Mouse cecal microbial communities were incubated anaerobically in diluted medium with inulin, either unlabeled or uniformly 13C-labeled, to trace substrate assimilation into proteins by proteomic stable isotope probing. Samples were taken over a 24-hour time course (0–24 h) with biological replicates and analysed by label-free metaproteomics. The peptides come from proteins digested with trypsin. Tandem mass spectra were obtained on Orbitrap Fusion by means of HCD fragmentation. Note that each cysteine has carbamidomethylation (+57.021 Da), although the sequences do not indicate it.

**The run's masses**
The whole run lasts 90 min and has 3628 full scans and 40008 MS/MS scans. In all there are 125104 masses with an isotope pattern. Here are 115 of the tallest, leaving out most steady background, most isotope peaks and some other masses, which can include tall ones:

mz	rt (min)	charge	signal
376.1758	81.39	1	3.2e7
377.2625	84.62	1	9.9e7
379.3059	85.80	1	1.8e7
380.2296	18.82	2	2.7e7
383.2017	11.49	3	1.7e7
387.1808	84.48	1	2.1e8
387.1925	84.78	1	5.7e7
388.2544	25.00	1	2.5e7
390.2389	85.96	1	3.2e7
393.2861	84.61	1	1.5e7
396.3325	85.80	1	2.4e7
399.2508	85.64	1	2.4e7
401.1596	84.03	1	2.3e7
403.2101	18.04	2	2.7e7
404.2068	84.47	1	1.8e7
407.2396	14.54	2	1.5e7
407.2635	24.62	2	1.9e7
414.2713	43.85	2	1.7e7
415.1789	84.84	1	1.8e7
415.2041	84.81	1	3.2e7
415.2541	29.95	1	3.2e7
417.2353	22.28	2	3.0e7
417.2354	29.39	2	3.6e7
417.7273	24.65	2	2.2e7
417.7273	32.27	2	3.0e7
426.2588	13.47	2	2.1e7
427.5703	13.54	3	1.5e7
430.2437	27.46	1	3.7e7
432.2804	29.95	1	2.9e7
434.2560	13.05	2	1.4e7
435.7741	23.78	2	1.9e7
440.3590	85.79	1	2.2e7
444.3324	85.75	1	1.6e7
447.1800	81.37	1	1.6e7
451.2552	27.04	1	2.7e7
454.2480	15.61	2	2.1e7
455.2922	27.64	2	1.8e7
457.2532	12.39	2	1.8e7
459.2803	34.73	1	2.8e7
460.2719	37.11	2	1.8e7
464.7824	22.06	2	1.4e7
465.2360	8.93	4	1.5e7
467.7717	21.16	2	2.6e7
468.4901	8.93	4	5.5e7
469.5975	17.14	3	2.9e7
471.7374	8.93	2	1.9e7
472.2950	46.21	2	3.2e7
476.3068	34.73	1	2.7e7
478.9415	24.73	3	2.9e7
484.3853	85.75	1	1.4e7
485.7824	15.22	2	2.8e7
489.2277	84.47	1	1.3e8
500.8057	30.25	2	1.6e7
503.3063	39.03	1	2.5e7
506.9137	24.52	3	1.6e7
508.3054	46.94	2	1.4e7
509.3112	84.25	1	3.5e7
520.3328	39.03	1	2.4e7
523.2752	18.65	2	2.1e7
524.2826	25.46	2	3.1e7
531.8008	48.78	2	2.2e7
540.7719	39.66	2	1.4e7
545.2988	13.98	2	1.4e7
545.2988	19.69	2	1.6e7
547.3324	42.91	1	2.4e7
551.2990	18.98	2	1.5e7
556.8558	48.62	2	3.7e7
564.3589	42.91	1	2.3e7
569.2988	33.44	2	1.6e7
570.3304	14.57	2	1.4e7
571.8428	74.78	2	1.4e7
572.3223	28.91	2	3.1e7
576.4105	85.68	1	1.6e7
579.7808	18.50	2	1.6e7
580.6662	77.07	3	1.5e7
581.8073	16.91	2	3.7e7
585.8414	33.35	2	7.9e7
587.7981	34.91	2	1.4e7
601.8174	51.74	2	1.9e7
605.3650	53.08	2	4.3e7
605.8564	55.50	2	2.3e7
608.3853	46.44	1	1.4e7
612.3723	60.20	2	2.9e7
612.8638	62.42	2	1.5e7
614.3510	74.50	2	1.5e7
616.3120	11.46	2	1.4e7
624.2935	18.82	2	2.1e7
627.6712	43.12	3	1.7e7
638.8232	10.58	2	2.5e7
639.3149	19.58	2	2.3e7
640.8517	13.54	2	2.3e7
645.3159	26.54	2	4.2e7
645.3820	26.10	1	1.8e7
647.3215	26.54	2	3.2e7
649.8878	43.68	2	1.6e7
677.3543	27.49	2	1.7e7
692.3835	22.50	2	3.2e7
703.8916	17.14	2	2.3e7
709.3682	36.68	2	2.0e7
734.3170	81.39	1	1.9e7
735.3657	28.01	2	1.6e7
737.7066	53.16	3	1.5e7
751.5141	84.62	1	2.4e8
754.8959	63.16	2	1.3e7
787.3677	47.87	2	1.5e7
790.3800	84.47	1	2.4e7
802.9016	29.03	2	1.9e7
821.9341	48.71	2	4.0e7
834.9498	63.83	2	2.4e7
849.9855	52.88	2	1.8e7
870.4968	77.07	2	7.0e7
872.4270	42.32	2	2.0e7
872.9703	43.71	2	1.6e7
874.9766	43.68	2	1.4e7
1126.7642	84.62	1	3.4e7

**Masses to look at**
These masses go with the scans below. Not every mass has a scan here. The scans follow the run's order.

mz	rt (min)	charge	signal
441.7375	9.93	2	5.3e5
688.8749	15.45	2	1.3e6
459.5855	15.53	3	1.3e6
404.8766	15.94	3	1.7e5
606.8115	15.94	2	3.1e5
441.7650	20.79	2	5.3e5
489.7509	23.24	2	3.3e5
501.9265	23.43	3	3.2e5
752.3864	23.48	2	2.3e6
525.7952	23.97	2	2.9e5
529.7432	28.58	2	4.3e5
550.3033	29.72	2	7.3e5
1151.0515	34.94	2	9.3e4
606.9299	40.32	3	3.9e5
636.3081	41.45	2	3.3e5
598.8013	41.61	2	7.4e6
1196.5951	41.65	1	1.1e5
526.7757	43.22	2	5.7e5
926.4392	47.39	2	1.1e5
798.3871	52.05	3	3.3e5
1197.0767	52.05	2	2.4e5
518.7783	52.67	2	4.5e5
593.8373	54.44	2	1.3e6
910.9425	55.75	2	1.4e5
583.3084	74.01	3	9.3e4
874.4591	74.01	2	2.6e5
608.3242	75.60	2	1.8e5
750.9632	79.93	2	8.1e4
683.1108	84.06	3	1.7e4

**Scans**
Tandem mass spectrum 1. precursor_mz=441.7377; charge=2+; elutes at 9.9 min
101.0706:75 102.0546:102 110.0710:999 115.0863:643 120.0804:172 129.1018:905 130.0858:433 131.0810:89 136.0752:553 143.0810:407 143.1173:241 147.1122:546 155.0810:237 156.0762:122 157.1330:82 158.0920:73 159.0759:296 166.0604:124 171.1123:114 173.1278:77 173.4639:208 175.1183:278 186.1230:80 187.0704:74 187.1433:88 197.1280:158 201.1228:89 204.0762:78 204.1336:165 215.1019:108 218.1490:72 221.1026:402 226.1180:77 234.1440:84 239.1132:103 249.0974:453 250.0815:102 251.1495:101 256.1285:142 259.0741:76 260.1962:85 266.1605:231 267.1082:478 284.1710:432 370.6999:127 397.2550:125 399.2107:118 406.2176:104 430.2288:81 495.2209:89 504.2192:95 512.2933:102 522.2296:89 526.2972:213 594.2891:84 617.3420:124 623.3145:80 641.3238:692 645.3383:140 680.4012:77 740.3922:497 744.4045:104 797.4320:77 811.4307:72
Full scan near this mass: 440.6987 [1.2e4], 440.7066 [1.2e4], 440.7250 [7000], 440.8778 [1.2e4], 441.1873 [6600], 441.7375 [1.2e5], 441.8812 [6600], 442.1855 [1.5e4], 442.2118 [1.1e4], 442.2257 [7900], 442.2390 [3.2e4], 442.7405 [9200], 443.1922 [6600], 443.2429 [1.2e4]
Likeliest peptide: AAVDELHK - near certain, 99%
Labelled peaks: 110.07 = imm(H) | 129.10 = y1-H2O | 641.32 = y5 | 115.09 = a2 | 147.11 = y1 | 740.39 = y6 | 130.09 = y1-NH3 | 284.17 = y2 | 143.08 = b2 | 266.16 = y2-H2O | 526.30 = y4 | 370.70 = y6++ | 397.26 = y3 | 406.22 = y7++ | 102.05 = imm(E) | 495.22 = int. DELH | 623.31 = y5-H2O | 811.43 = y7

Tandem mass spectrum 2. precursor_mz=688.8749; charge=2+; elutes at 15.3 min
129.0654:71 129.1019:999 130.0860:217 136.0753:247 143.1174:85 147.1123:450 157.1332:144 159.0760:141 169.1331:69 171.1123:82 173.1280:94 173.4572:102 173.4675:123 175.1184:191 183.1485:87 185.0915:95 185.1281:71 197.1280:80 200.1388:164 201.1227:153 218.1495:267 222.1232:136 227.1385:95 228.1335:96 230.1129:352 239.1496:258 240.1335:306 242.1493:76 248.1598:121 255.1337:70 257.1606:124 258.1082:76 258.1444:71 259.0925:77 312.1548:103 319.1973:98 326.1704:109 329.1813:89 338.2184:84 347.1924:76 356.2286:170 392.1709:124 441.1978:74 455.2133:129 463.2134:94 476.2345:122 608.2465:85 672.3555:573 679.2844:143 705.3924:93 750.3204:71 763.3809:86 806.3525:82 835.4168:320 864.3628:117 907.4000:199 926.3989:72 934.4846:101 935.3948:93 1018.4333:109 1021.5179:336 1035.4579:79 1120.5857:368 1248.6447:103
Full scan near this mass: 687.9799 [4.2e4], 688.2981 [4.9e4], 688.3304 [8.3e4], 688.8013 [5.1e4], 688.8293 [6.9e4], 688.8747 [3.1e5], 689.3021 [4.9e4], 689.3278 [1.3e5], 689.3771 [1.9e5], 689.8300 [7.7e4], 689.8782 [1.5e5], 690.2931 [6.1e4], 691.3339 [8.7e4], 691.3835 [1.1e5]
Likeliest peptide: KQVSVYPVEEAK - near certain, 99%
Labelled peaks: 129.10 = y1-H2O | 672.36 = y6 | 147.11 = y1 | 1120.59 = y10 | 1021.52 = y9 | 835.42 = y7 | 240.13 = b2-NH3 | 218.15 = y2 | 239.15 = b2-H2O | 136.08 = imm(Y) | 130.09 = y1-NH3 | 356.23 = b3 | 200.14 = y2-H2O | 201.12 = y2-NH3 | 455.21 = int. PVEE | 257.16 = b2 | 476.23 = y4 | 326.17 = int. PVE | 1248.64 = y11 | 934.48 = y8 | 228.13 = int. QV | 705.39 = b6 | 329.18 = y3-H2O | 338.22 = b3-H2O | 197.13 = int. PV | 259.09 = int. EE | 347.19 = y3 | 169.13 = int. PV-CO

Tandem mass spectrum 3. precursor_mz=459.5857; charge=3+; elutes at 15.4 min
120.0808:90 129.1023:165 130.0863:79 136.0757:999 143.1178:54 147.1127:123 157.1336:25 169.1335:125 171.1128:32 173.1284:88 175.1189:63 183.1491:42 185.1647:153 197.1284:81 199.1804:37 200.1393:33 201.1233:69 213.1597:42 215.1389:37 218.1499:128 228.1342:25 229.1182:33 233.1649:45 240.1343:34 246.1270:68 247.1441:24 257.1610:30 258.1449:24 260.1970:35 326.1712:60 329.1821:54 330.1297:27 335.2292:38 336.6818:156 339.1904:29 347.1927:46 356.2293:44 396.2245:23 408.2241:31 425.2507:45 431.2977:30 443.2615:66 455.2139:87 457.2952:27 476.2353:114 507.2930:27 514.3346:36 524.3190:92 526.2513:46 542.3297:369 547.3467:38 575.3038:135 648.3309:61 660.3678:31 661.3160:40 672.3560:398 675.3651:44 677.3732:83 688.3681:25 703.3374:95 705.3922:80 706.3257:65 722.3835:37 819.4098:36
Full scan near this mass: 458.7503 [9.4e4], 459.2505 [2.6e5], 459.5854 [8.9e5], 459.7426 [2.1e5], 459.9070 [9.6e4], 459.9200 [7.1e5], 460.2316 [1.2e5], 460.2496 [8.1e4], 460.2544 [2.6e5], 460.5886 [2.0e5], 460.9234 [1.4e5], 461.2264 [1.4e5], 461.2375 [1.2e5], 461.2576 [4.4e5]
Same neutral mass as scan 2, in a different charge state and at about the same time. The peaks in common include scan 2's b2, b3, b6, y1, y2, y3, y4 and y6.
Likeliest peptide: KQVSVYPVEEAK - near certain, 99%
Labelled peaks: 136.08 = imm(Y) | 672.36 = y6 | 542.33 = b5 | 129.10 = y1-H2O | 336.68 = y6++ | 575.30 = y5 | 218.15 = y2 | 169.13 = int. PV-CO | 147.11 = y1 | 476.24 = y4 | 524.32 = b5-H2O | 120.08 = b2-H2O++ | 455.21 = int. PVEE | 197.13 = int. PV | 705.39 = b6 | 130.09 = y1-NH3 | 201.12 = y2-NH3 | 443.26 = b4 | 326.17 = int. PVE | 329.18 = y3-H2O | 526.25 = int. PVEEA | 347.19 = y3 | 425.25 = b4-H2O | 356.23 = b3 | 514.33 = a5 | 240.13 = b2-NH3 | 200.14 = y2-H2O | 229.12 = int. VE | 257.16 = b2 | 330.13 = int. EEA | 688.37 = b6-NH3 | 228.13 = int. QV

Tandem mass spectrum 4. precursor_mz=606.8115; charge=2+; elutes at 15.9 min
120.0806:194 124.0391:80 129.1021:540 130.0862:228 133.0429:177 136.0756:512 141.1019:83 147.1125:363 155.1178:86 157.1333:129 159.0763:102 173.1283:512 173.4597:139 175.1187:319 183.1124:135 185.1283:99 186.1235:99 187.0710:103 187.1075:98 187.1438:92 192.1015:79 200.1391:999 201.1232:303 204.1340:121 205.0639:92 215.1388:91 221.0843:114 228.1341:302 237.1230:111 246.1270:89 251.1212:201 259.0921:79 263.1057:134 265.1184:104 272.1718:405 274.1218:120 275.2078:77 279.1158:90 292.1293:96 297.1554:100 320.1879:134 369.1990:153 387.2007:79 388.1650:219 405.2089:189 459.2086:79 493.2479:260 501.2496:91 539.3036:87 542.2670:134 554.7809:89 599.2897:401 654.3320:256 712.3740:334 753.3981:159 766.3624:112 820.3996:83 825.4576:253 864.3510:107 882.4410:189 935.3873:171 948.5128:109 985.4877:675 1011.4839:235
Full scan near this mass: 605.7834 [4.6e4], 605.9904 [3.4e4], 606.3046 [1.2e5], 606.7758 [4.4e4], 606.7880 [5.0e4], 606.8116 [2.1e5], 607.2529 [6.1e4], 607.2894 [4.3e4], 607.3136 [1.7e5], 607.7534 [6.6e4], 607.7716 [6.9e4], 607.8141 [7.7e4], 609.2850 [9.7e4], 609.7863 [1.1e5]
Likeliest peptide: NICLLGHGGSGK - near certain, 99%
Labelled peaks: 200.14 = a2 | 985.49 = y10 | 129.10 = y1-H2O | 599.29 = y7 | 147.11 = y1 | 712.37 = y8 | 228.13 = b2 | 493.25 = y10++ | 654.33 = b6-NH3 | 825.46 = y9 | 130.09 = y1-NH3 | 388.17 = b3 | 405.21 = y5 | 133.04 = imm(C(cam)) | 542.27 = y6 | 204.13 = y2 | 274.12 = int. IC | 186.12 = y2-H2O | 187.11 = y2-NH3 | 501.25 = b4 | 246.13 = int. IC-CO | 387.20 = y5-H2O

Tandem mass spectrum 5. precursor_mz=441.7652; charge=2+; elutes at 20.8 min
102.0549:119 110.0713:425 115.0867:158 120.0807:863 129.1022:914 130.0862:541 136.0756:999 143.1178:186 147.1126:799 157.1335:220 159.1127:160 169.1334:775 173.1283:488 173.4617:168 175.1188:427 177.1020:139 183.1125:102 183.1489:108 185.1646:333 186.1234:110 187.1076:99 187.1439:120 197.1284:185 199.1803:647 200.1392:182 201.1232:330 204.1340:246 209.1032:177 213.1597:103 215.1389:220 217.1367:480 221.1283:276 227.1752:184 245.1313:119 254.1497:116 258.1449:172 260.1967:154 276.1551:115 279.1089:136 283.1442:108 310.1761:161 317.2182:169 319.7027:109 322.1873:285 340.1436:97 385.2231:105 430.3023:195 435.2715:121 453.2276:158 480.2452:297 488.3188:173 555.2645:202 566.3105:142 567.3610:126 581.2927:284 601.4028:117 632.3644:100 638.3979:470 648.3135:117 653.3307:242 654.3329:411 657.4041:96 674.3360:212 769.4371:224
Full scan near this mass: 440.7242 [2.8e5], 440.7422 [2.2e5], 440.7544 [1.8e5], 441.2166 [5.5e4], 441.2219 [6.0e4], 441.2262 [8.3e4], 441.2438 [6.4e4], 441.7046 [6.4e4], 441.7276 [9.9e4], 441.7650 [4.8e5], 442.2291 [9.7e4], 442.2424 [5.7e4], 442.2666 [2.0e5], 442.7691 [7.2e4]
Likeliest peptide: LMAHLLGK - likely, 70% / IMAHLLGK - long shot, 25%
Labelled peaks (first sequence): 129.10 = y1-H2O | 147.11 = y1 | 130.09 = y1-NH3 | 217.14 = a2 | 638.40 = y6 | 110.07 = imm(H) | 322.19 = int. AHL | 204.13 = y2 | 769.44 = y7 | 430.30 = y4 | 317.22 = y3 | 453.23 = b4 | 566.31 = b5 | 567.36 = y5 | 435.27 = int. AHLL | 245.13 = b2 | 186.12 = y2-H2O | 319.70 = y6++ | 385.22 = y7++ | 187.11 = y2-NH3 | 340.14 = int. MAH

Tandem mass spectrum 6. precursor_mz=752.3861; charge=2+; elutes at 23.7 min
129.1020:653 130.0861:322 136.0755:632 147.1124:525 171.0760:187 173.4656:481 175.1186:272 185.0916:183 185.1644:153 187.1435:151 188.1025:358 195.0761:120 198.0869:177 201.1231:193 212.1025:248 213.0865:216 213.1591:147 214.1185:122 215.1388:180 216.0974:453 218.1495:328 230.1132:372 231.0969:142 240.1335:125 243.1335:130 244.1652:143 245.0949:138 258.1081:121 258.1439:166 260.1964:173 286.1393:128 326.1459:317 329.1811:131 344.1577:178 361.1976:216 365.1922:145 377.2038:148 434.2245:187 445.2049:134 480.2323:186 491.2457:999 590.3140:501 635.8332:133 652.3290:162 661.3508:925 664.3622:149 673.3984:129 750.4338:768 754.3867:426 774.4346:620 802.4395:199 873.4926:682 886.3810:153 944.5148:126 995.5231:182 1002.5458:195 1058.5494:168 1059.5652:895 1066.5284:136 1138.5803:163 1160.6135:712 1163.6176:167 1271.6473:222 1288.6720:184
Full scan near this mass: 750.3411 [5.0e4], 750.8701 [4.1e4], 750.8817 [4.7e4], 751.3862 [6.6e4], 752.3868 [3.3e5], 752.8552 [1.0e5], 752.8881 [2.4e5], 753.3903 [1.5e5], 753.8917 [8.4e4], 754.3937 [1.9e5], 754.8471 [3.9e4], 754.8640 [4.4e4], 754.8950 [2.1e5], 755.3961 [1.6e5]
Likeliest peptide: NTQTGEVIAVGSEAK - near certain, 99%
Labelled peaks: 491.25 = y5 | 661.35 = y7 | 1059.57 = y11 | 1160.61 = y12 | 129.10 = y1-H2O | 774.43 = y8 | 147.11 = y1 | 590.31 = y6 | 216.10 = b2 | 230.11 = int. TQ | 188.10 = a2 | 218.15 = y2 | 130.09 = y1-NH3 | 326.15 = b3-H2O | 212.10 = int. TQ-H2O | 1271.65 = y13-NH3 | 1002.55 = y10 | 201.12 = y2-NH3 | 434.22 = y4 | 1288.67 = y13 | 995.52 = b10-H2O | 344.16 = b3 | 198.09 = b2-H2O | 185.16 = int. VI-CO | 213.16 = int. VI | 445.20 = b4 | 635.83 = y13-H2O++ | 329.18 = y3-H2O | 286.14 = int. GEV

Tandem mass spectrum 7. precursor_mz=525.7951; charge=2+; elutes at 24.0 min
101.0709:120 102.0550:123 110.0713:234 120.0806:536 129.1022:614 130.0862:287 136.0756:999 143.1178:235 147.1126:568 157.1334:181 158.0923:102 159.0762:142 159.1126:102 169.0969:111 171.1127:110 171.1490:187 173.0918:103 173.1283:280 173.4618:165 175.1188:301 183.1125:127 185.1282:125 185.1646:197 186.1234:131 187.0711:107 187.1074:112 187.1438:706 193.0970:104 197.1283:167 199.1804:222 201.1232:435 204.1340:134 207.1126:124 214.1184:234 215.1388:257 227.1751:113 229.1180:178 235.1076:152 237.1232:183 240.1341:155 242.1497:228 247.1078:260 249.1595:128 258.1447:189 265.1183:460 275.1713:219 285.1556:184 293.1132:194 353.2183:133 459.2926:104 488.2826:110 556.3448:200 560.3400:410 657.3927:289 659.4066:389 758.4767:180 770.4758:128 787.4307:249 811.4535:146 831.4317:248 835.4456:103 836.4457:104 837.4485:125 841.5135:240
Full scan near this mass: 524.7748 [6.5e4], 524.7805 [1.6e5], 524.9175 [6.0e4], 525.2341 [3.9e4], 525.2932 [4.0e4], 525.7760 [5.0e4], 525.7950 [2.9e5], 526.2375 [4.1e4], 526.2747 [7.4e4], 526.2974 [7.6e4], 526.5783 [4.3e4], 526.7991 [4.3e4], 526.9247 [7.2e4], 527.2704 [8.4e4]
Likeliest peptide: EYVVTAIQK - near certain, 99%
Labelled peaks: 136.08 = imm(Y) | 129.10 = y1-H2O | 147.11 = y1 | 265.12 = a2 | 560.34 = y5 | 659.41 = y6 | 130.09 = y1-NH3 | 275.17 = y2 | 293.11 = b2 | 258.14 = y2-NH3 | 758.48 = y7 | 102.06 = a1 | 101.07 = imm(Q) | 459.29 = y4

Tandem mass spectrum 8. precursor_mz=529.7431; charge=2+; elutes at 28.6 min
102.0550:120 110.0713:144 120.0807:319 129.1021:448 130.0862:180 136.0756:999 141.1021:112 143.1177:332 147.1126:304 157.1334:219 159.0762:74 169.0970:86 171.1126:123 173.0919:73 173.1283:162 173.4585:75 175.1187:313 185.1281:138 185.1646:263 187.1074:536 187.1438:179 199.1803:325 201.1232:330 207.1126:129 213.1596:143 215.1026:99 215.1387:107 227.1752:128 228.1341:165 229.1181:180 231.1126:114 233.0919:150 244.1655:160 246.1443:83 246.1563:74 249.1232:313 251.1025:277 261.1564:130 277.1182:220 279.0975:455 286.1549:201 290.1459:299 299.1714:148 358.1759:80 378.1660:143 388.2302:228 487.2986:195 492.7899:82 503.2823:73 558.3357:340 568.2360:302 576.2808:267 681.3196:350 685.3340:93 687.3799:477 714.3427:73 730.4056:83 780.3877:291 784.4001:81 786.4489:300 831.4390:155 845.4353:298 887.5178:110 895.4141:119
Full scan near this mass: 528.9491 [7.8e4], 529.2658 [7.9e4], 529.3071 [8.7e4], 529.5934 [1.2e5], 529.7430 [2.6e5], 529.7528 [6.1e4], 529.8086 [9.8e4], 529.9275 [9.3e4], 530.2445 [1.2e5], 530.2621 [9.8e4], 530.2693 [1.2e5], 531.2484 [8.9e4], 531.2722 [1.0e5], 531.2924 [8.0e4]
Likeliest peptide: YDVLYDDR - near certain, 99%
Labelled peaks: 136.08 = imm(Y) | 279.10 = b2 | 681.32 = y5 | 175.12 = y1 | 568.24 = y4 | 290.15 = y2 | 780.39 = y6 | 251.10 = a2 | 378.17 = b3 | 895.41 = y7

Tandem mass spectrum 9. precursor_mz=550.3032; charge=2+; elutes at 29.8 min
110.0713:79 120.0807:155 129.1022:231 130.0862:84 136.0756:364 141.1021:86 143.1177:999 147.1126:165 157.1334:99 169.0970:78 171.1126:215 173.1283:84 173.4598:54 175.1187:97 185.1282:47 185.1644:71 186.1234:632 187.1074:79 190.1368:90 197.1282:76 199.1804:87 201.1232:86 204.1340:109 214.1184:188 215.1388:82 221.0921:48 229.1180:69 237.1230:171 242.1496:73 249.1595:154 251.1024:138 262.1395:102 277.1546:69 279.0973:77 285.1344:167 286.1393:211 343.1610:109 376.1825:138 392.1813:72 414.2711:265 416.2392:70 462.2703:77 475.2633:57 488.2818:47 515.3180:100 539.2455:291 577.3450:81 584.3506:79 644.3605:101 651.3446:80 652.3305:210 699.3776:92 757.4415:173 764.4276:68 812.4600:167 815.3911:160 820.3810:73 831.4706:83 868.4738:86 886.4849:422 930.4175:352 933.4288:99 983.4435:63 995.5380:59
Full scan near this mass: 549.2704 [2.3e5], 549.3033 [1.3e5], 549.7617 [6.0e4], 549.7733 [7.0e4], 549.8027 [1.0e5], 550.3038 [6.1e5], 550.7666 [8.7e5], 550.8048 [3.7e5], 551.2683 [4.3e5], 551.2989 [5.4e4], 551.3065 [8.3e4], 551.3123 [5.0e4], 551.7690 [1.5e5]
Likeliest peptide: NVEIETPIGK - near certain, 99%
Labelled peaks: 186.12 = a2 | 886.48 = y8 | 414.27 = y4 | 129.10 = y1-H2O | 214.12 = b2 | 757.44 = y7 | 147.11 = y1 | 249.16 = y5-H2O++ | 343.16 = b3 | 204.13 = y2 | 644.36 = y6 | 515.32 = y5 | 868.47 = y8-H2O | 130.09 = y1-NH3 | 187.11 = y2-NH3
Probably mixed in: GIDYIYNDK (2+, m/z 550.77): 171.11 = b2 | 262.14 = y2 | 286.14 = b3 | 376.18 = y3 | 539.25 = y4 | 652.33 = y5 | 815.39 = y6 | 930.42 = y7

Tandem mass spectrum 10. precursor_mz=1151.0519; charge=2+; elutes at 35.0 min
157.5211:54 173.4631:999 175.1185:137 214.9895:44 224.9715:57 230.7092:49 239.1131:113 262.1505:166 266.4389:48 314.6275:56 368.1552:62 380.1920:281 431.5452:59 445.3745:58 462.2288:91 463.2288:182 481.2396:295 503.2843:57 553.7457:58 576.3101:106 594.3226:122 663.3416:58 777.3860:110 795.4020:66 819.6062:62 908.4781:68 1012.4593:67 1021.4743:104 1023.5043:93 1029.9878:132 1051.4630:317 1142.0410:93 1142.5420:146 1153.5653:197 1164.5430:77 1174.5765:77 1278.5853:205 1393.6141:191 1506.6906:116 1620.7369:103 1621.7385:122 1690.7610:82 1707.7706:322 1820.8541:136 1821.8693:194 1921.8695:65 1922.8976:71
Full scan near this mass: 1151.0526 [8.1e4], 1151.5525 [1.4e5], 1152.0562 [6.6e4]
Likeliest peptide: no confident match

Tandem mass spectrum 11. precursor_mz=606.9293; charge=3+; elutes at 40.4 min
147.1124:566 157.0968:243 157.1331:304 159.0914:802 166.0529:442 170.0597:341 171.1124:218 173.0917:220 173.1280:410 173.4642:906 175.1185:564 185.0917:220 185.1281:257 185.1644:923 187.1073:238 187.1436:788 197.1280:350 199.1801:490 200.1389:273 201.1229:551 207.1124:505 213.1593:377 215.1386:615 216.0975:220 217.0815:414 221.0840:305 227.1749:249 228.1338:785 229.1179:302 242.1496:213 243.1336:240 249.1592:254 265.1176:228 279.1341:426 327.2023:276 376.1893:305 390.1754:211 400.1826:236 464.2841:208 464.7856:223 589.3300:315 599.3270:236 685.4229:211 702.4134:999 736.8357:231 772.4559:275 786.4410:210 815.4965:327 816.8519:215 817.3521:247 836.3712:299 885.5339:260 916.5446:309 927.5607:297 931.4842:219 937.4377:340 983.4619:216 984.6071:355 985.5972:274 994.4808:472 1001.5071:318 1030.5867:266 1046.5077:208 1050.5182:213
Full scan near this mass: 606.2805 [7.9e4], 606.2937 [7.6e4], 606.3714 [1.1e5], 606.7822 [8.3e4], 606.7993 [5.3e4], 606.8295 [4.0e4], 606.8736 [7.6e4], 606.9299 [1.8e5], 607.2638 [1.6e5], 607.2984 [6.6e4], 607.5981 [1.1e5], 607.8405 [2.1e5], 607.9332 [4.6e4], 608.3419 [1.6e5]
Likeliest peptide: WCDGSYLEDQDKFR - very likely, 90%
Labelled peaks: 159.09 = imm(W) | 175.12 = y1 | 937.44 = y7 | 817.35 = y13++ iso1 | 736.84 = y12++ | 816.85 = y13++ | 1050.52 = y8

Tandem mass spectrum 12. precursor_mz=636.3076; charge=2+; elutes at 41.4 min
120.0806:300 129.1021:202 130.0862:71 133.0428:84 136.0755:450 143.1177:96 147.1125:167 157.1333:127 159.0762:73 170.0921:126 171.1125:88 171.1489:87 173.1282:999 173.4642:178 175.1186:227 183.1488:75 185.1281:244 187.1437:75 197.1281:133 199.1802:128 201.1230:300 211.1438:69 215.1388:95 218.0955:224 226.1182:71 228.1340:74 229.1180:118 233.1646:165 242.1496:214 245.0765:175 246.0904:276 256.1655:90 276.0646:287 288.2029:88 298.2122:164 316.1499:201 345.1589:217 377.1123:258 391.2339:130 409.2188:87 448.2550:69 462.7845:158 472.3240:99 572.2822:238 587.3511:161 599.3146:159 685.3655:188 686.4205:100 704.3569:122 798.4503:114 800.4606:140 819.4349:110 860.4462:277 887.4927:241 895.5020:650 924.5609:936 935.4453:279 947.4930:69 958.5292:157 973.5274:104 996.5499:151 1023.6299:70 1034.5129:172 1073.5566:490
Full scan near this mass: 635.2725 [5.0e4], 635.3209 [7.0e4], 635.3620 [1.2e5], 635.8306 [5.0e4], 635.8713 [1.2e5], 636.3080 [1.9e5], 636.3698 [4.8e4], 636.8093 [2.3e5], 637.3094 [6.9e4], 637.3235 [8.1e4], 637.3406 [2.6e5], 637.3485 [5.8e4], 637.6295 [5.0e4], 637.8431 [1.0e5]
Likeliest peptide: CDTPLIYYAR - near certain, 99%
Labelled peaks: 895.50 = y7 | 136.08 = imm(Y) | 276.06 = b2 | 377.11 = b3 | 572.28 = y4 | 175.12 = y1 | 685.37 = y5 | 996.55 = y8 | 798.45 = y6 | 409.22 = y3 | 133.04 = a1 | 448.26 = y7++

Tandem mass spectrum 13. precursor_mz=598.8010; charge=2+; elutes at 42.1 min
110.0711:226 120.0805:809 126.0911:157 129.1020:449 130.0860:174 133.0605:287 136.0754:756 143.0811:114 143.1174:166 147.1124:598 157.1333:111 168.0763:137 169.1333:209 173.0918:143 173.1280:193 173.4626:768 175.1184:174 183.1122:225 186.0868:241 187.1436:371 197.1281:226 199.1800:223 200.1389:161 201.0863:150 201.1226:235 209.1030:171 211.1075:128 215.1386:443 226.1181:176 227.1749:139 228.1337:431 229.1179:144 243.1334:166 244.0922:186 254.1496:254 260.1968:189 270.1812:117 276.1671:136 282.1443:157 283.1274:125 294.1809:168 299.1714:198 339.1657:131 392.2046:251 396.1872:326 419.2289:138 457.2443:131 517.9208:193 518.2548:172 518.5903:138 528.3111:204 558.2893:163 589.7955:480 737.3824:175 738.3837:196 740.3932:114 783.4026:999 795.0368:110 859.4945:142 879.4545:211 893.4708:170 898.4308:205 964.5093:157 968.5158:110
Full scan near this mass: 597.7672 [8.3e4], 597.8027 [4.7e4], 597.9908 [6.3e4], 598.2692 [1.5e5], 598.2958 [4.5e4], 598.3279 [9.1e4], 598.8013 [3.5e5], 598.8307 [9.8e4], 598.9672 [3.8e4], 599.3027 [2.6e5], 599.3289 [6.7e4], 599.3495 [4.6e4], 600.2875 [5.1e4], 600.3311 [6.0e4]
Likeliest peptide: QGIDPQTYFK - near certain, 99%
Labelled peaks: 783.40 = y6 | 120.08 = imm(F) | 136.08 = imm(Y) | 147.11 = y1 | 589.80 = precursor-H2O++ | 129.10 = y1-H2O | 396.19 = b4-H2O | 392.20 = y6++ | 186.09 = b2 | 898.43 = y7 | 299.17 = b3 | 130.09 = y1-NH3 | 294.18 = y2 | 558.29 = y4 | 282.14 = b3-NH3 | 168.08 = b2-H2O | 457.24 = y3

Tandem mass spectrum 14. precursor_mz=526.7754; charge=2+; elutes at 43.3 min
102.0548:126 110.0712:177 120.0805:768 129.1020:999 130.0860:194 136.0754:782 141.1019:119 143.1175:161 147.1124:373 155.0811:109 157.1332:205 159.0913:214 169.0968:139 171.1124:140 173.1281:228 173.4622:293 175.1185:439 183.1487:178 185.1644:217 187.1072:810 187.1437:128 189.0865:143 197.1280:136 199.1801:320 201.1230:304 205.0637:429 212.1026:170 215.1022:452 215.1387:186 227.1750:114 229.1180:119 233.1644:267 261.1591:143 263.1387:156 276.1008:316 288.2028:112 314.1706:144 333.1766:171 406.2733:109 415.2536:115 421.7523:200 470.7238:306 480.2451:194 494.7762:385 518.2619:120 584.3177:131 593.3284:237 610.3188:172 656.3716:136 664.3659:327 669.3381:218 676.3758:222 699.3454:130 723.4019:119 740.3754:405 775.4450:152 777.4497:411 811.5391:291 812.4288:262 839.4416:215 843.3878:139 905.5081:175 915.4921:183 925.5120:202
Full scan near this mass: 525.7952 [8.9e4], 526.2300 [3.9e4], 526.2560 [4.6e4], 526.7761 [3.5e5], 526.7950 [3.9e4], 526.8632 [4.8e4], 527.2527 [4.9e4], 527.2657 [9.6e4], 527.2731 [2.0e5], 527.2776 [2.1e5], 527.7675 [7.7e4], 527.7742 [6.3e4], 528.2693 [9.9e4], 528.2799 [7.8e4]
Likeliest peptide: M[Oxidation]GALALFGEK - near certain, 99%
Labelled peaks: 129.10 = y1-H2O | 120.08 = imm(F) | 205.06 = b2 | 777.45 = y7 | 494.78 = precursor-CH4SO++ | 147.11 = y1 | 664.37 = y6 | 276.10 = b3 | 593.33 = y5 | 130.09 = y1-NH3 | 480.25 = y4 | 905.51 = y9 | 333.18 = y3 | 212.10 = b3-CH4SO | 656.37 = b7-CH4SO | 102.05 = imm(E) | 518.26 = precursor-NH3++

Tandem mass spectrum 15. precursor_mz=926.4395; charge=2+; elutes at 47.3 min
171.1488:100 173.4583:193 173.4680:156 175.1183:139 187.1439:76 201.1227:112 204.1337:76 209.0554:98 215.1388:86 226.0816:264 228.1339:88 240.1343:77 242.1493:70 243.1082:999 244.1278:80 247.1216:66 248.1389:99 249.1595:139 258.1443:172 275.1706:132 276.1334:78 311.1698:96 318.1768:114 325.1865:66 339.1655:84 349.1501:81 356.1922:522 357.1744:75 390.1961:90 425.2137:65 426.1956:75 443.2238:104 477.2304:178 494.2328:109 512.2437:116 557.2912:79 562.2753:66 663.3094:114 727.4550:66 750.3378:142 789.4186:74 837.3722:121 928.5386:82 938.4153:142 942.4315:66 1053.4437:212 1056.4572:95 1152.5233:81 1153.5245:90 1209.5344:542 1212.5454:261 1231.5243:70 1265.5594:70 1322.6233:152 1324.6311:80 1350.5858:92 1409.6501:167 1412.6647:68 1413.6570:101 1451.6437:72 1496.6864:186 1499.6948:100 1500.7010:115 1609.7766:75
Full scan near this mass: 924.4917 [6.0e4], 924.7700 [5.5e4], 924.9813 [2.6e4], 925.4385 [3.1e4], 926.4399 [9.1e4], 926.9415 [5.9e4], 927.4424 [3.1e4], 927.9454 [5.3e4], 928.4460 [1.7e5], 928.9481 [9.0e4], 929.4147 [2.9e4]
Likeliest peptide: NQLSSIGVDTSSWSDQK - near certain, 98%
Labelled peaks: 243.11 = b2 | 1209.53 = y11 | 356.19 = b3 | 226.08 = b2-NH3 | 1053.44 = y9 | 1496.69 = y14 | 477.23 = y4 | 258.14 = y2-NH3 | 1409.65 = y13 | 1322.62 = y12 | 750.34 = y6 | 938.42 = y8 | 275.17 = y2 | 837.37 = y7 | 512.24 = b5-H2O | 663.31 = y5 | 201.12 = int. LS | 443.22 = b4 | 390.20 = y3 | 1153.52 = y10 iso1 | 339.17 = b3-NH3 | 1152.52 = y10 | 1609.78 = y15 | 426.20 = b4-NH3 | 242.15 = int. QL | 425.21 = b4-H2O

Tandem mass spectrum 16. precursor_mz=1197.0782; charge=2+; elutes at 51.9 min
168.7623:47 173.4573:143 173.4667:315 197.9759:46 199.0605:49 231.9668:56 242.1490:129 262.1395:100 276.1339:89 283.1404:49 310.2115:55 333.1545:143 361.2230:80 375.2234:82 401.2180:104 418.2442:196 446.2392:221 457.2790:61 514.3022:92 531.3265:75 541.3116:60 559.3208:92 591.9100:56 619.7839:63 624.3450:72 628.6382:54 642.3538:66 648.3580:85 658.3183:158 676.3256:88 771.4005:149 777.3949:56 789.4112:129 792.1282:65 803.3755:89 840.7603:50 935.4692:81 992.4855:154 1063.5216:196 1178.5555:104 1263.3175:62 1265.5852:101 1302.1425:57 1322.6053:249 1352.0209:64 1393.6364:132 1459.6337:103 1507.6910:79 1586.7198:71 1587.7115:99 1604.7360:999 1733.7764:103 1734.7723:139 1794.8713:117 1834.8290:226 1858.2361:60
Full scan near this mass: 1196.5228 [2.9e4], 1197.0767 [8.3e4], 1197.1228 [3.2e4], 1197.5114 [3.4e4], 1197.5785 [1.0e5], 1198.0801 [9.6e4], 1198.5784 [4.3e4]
Likeliest peptide: IGAFGLTEPNAGSDAGGTETTALDK - near certain, 99%
Labelled peaks: 1604.74 = y17 | 1322.61 = y14 | 1834.83 = y19 | 446.24 = b5 | 418.24 = a5 | 1063.52 = y11 | 992.49 = y10 | 771.40 = b8-H2O | 333.15 = int. GAFG | 1734.77 = y18 iso1 | 1393.64 = y15 | 789.41 = b8 | 242.15 = b3 | 1178.56 = y12 | 1733.78 = y18 | 1265.59 = y13 | 262.14 = y2 | 1587.71 = y17-NH3 | 559.32 = b6 | 276.13 = int. GAF | 648.36 = y6 | 375.22 = y3 | 935.47 = y9 | 1507.69 = y16 | 531.33 = a6 | 1586.72 = y17-H2O | 642.35 = b7-H2O | 541.31 = b6-H2O | 777.39 = y7 | 283.14 = int. PNA

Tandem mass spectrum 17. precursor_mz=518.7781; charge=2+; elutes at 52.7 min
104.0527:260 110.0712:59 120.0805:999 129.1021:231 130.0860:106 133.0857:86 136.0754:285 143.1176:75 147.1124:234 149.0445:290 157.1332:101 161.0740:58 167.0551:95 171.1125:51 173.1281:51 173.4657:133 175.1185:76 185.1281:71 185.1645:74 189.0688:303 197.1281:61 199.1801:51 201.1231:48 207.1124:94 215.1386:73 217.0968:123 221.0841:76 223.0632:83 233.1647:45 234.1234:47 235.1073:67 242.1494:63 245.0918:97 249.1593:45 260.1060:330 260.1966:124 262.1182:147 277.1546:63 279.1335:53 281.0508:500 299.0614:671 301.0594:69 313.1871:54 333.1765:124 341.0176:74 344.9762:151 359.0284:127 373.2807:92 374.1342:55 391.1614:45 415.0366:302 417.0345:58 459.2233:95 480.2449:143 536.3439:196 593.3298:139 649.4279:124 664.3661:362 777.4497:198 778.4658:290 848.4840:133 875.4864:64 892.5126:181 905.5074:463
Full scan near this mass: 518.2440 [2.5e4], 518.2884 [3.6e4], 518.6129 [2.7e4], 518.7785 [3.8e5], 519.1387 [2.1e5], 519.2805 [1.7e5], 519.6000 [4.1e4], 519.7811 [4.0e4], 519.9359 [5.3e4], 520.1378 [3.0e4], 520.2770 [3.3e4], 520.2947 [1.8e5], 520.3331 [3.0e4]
Relative to scan 14, the neutral mass is about 15.99 Da lighter. Shared peaks include that scan's y1, y3, y4, y5, y6, y7 and y9. Shifted by that mass: scan 14's b2 to 189.07, b3 to 260.11.
Likeliest peptide: MGALALFGEK - near certain, 99%
Labelled peaks: 120.08 = imm(F) | 905.51 = y9 | 664.37 = y6 | 260.11 = b3 | 189.07 = b2 | 104.05 = imm(M) | 147.11 = y1 | 129.10 = y1-H2O | 777.45 = y7 | 480.24 = y4 | 593.33 = y5 | 848.48 = y8 | 333.18 = y3 | 130.09 = y1-NH3 | 242.15 = int. GAL | 161.07 = a2 | 313.19 = int. GALA

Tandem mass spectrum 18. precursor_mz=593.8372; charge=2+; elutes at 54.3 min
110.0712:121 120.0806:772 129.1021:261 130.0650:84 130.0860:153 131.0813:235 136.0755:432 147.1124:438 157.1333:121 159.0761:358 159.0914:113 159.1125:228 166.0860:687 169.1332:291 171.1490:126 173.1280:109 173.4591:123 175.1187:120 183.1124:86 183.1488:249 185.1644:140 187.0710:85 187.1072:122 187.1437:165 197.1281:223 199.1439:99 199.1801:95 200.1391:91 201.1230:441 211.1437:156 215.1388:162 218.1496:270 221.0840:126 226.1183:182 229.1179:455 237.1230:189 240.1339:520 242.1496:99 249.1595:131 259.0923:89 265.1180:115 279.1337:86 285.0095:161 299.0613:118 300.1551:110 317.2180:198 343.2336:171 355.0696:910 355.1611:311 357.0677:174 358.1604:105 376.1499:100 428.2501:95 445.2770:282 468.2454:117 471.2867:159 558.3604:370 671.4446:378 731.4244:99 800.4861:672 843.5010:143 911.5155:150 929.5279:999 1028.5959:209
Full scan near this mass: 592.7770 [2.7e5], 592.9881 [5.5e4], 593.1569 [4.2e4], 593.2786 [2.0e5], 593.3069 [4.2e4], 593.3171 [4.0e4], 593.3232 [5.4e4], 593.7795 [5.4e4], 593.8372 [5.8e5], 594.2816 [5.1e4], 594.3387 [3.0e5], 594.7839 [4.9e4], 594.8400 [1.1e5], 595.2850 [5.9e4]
Likeliest peptide: GTDLEALVAIGK - likely, 70% / none of these - long shot, 30%
Labelled peaks: 800.49 = y8 | 147.11 = y1 | 671.44 = y7 | 159.08 = b2 | 129.10 = y1-H2O | 131.08 = a2 | 1028.60 = y10 | 317.22 = y3 | 130.09 = y1-NH3 | 187.11 = y2-NH3

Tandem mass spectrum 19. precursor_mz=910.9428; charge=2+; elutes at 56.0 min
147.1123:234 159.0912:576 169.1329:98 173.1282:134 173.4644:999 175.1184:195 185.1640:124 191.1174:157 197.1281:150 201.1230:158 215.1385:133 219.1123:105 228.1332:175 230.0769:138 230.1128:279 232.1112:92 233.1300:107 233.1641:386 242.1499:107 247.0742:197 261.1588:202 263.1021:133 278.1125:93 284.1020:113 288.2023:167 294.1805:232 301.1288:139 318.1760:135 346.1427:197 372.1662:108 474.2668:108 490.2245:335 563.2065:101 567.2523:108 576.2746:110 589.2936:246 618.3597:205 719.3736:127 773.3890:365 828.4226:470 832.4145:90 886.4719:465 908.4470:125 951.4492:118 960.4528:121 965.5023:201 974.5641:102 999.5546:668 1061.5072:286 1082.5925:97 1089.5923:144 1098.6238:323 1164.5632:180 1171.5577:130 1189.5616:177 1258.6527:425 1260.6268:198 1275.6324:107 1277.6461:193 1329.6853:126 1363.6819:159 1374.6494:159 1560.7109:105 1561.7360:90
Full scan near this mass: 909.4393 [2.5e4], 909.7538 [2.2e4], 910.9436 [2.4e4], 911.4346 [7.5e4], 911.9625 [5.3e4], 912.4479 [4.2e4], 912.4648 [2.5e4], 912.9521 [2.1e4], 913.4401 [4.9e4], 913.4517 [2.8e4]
Likeliest peptide: FIWNAQTEEIVGDGNK - near certain, 99%
Labelled peaks: 159.09 = imm(W) | 233.16 = a2 | 490.22 = y5 | 1061.51 = y10 | 589.29 = y6 | 147.11 = y1 | 261.16 = b2 | 1189.56 = y11 | 1374.65 = y13 | 230.08 = int. GDG | 318.18 = y3 | 1171.56 = y11-H2O | 960.45 = y9 | 372.17 = int. WNA | 1560.71 = b14
Probably mixed in: FDDNACVLLNNAGELR (2+, m/z 910.93): 175.12 = y1 | 263.10 = b2 | 288.20 = y2 | 474.27 = y4 | 563.21 = b5 | 773.39 = y7 | 886.47 = y8 | 999.55 = y9 | 1098.62 = y10 | 1258.65 = y11 | 1329.69 = y12

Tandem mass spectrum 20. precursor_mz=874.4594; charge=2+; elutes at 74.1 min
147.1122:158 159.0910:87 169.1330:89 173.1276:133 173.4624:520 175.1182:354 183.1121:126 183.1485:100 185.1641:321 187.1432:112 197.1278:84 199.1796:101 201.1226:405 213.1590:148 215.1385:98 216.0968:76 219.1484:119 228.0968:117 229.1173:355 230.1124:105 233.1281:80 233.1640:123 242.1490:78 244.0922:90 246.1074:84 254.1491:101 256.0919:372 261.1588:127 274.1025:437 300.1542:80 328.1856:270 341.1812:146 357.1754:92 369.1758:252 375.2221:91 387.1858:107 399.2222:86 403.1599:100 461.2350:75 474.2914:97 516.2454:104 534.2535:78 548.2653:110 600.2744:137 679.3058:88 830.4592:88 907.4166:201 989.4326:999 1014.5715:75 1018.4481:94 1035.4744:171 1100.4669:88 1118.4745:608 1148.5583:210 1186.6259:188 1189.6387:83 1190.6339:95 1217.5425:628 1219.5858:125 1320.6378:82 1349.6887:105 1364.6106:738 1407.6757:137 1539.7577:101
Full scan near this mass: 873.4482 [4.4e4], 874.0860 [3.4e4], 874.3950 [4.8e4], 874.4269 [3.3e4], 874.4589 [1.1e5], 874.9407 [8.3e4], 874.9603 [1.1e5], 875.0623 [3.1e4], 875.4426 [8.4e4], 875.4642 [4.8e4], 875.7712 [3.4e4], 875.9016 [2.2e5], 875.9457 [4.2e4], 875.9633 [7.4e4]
Likeliest peptide: IVDAYGDALDQIVDLK - very likely, 90%
Labelled peaks: 185.16 = a2 | 328.19 = b3 | 1186.63 = y11 | 147.11 = y1 | 213.16 = b2 | 1349.69 = y12 | 474.29 = y4 | 375.22 = y3 | 830.46 = y7 | 399.22 = b4 | 1014.57 = y9

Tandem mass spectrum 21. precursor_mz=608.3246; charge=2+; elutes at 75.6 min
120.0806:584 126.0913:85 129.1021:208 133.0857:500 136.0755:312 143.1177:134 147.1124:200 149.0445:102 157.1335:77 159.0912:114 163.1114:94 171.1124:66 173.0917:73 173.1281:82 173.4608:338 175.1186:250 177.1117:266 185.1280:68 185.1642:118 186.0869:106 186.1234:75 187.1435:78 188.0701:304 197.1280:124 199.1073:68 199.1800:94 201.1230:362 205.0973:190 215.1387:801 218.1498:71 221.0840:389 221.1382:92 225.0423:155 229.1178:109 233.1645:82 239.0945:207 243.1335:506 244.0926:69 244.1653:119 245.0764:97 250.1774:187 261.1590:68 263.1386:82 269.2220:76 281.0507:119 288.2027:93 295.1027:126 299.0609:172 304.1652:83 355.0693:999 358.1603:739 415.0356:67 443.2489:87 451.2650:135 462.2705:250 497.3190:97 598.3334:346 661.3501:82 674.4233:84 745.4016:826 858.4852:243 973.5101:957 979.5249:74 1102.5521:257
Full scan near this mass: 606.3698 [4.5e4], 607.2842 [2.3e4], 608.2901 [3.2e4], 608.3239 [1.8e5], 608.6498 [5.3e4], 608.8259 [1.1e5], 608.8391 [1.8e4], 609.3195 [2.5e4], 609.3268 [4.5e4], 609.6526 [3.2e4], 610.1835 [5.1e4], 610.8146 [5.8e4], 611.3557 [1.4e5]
Likeliest peptide: IEDLFFYIR - near certain, 99%
Labelled peaks: 973.51 = y7 | 745.40 = y5 | 215.14 = a2 | 358.16 = b3 | 120.08 = imm(F) | 243.13 = b2 | 201.12 = int. DL-CO | 598.33 = y4 | 136.08 = imm(Y) | 1102.55 = y8 | 175.12 = y1 | 858.49 = y6 | 451.27 = y3 | 229.12 = int. DL | 245.08 = int. ED | 288.20 = y2 | 233.16 = int. LF-CO | 261.16 = int. LF

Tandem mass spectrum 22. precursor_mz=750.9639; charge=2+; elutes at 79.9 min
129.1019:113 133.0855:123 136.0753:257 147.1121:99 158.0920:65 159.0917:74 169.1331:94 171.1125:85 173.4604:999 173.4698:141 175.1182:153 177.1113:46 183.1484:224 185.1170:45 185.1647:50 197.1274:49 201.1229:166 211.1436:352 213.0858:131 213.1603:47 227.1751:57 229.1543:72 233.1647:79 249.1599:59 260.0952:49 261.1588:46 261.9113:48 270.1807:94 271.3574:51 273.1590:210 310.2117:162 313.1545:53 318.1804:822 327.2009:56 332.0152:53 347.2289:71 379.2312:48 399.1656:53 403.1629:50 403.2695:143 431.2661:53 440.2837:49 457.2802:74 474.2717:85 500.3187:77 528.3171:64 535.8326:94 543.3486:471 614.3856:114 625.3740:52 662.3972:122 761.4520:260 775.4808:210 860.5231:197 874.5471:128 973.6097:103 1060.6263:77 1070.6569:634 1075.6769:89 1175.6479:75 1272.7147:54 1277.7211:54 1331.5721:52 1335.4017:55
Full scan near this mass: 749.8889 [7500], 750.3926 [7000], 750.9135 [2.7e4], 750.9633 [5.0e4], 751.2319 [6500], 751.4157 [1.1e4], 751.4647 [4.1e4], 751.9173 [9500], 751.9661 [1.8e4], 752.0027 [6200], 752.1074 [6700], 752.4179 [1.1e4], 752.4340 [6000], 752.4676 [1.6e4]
Likeliest peptide: LGFLPLVFAPVSLK - near certain, 99%
Labelled peaks: 318.18 = b3 | 1070.66 = y10 | 543.35 = y5 | 761.45 = y7 | 860.52 = y8 | 310.21 = int. PLV | 403.27 = a4 | 614.39 = y6 | 129.10 = y1-H2O | 973.61 = y9 | 147.11 = y1 | 535.83 = y10++ | 171.11 = b2 | 500.32 = a5 | 457.28 = int. PLVF | 347.23 = y3 | 528.32 = b5 | 431.27 = b4

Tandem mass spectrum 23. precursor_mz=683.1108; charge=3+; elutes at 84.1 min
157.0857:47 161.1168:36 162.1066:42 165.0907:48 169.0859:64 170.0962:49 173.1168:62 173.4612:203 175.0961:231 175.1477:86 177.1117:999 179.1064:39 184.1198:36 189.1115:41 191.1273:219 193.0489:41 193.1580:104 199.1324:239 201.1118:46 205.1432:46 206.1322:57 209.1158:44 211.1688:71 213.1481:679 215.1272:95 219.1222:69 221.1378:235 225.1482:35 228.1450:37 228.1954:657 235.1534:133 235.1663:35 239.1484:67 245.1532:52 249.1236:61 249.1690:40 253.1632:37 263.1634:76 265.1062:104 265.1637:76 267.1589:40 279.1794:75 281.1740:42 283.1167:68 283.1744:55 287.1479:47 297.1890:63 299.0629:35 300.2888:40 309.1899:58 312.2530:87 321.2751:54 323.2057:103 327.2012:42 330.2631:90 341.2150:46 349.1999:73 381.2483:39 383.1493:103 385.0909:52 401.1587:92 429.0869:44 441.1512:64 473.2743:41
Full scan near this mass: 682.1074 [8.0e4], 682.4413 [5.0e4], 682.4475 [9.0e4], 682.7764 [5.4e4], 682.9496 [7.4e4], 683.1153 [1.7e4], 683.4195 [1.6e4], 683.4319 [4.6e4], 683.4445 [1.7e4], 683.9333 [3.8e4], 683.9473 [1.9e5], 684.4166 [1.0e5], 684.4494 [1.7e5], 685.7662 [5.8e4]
Likeliest peptide: not identified

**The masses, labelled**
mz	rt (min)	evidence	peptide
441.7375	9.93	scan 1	AAVDELHK
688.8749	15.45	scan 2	KQVSVYPVEEAK
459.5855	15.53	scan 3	KQVSVYPVEEAK
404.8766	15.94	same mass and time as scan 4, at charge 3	NICLLGHGGSGK
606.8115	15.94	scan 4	NICLLGHGGSGK
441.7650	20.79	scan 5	LMAHLLGK (I or L uncertain)
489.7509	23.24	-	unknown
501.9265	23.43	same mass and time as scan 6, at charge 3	NTQTGEVIAVGSEAK
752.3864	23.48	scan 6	NTQTGEVIAVGSEAK
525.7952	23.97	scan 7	EYVVTAIQK
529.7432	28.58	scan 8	YDVLYDDR
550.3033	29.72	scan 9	NVEIETPIGK
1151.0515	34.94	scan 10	unknown
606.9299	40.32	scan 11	WCDGSYLEDQDKFR
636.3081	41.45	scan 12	CDTPLIYYAR
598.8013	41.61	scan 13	QGIDPQTYFK
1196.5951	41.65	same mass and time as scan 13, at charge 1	QGIDPQTYFK
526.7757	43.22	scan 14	M[Oxidation]GALALFGEK
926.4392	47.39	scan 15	NQLSSIGVDTSSWSDQK
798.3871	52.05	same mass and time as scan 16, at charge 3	IGAFGLTEPNAGSDAGGTETTALDK
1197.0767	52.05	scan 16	IGAFGLTEPNAGSDAGGTETTALDK
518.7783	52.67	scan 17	MGALALFGEK
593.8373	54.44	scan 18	GTDLEALVAIGK (uncertain)
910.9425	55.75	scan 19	FIWNAQTEEIVGDGNK
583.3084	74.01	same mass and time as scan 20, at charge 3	IVDAYGDALDQIVDLK
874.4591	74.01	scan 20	IVDAYGDALDQIVDLK
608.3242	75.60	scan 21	IEDLFFYIR
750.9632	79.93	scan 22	LGFLPLVFAPVSLK
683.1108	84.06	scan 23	unknown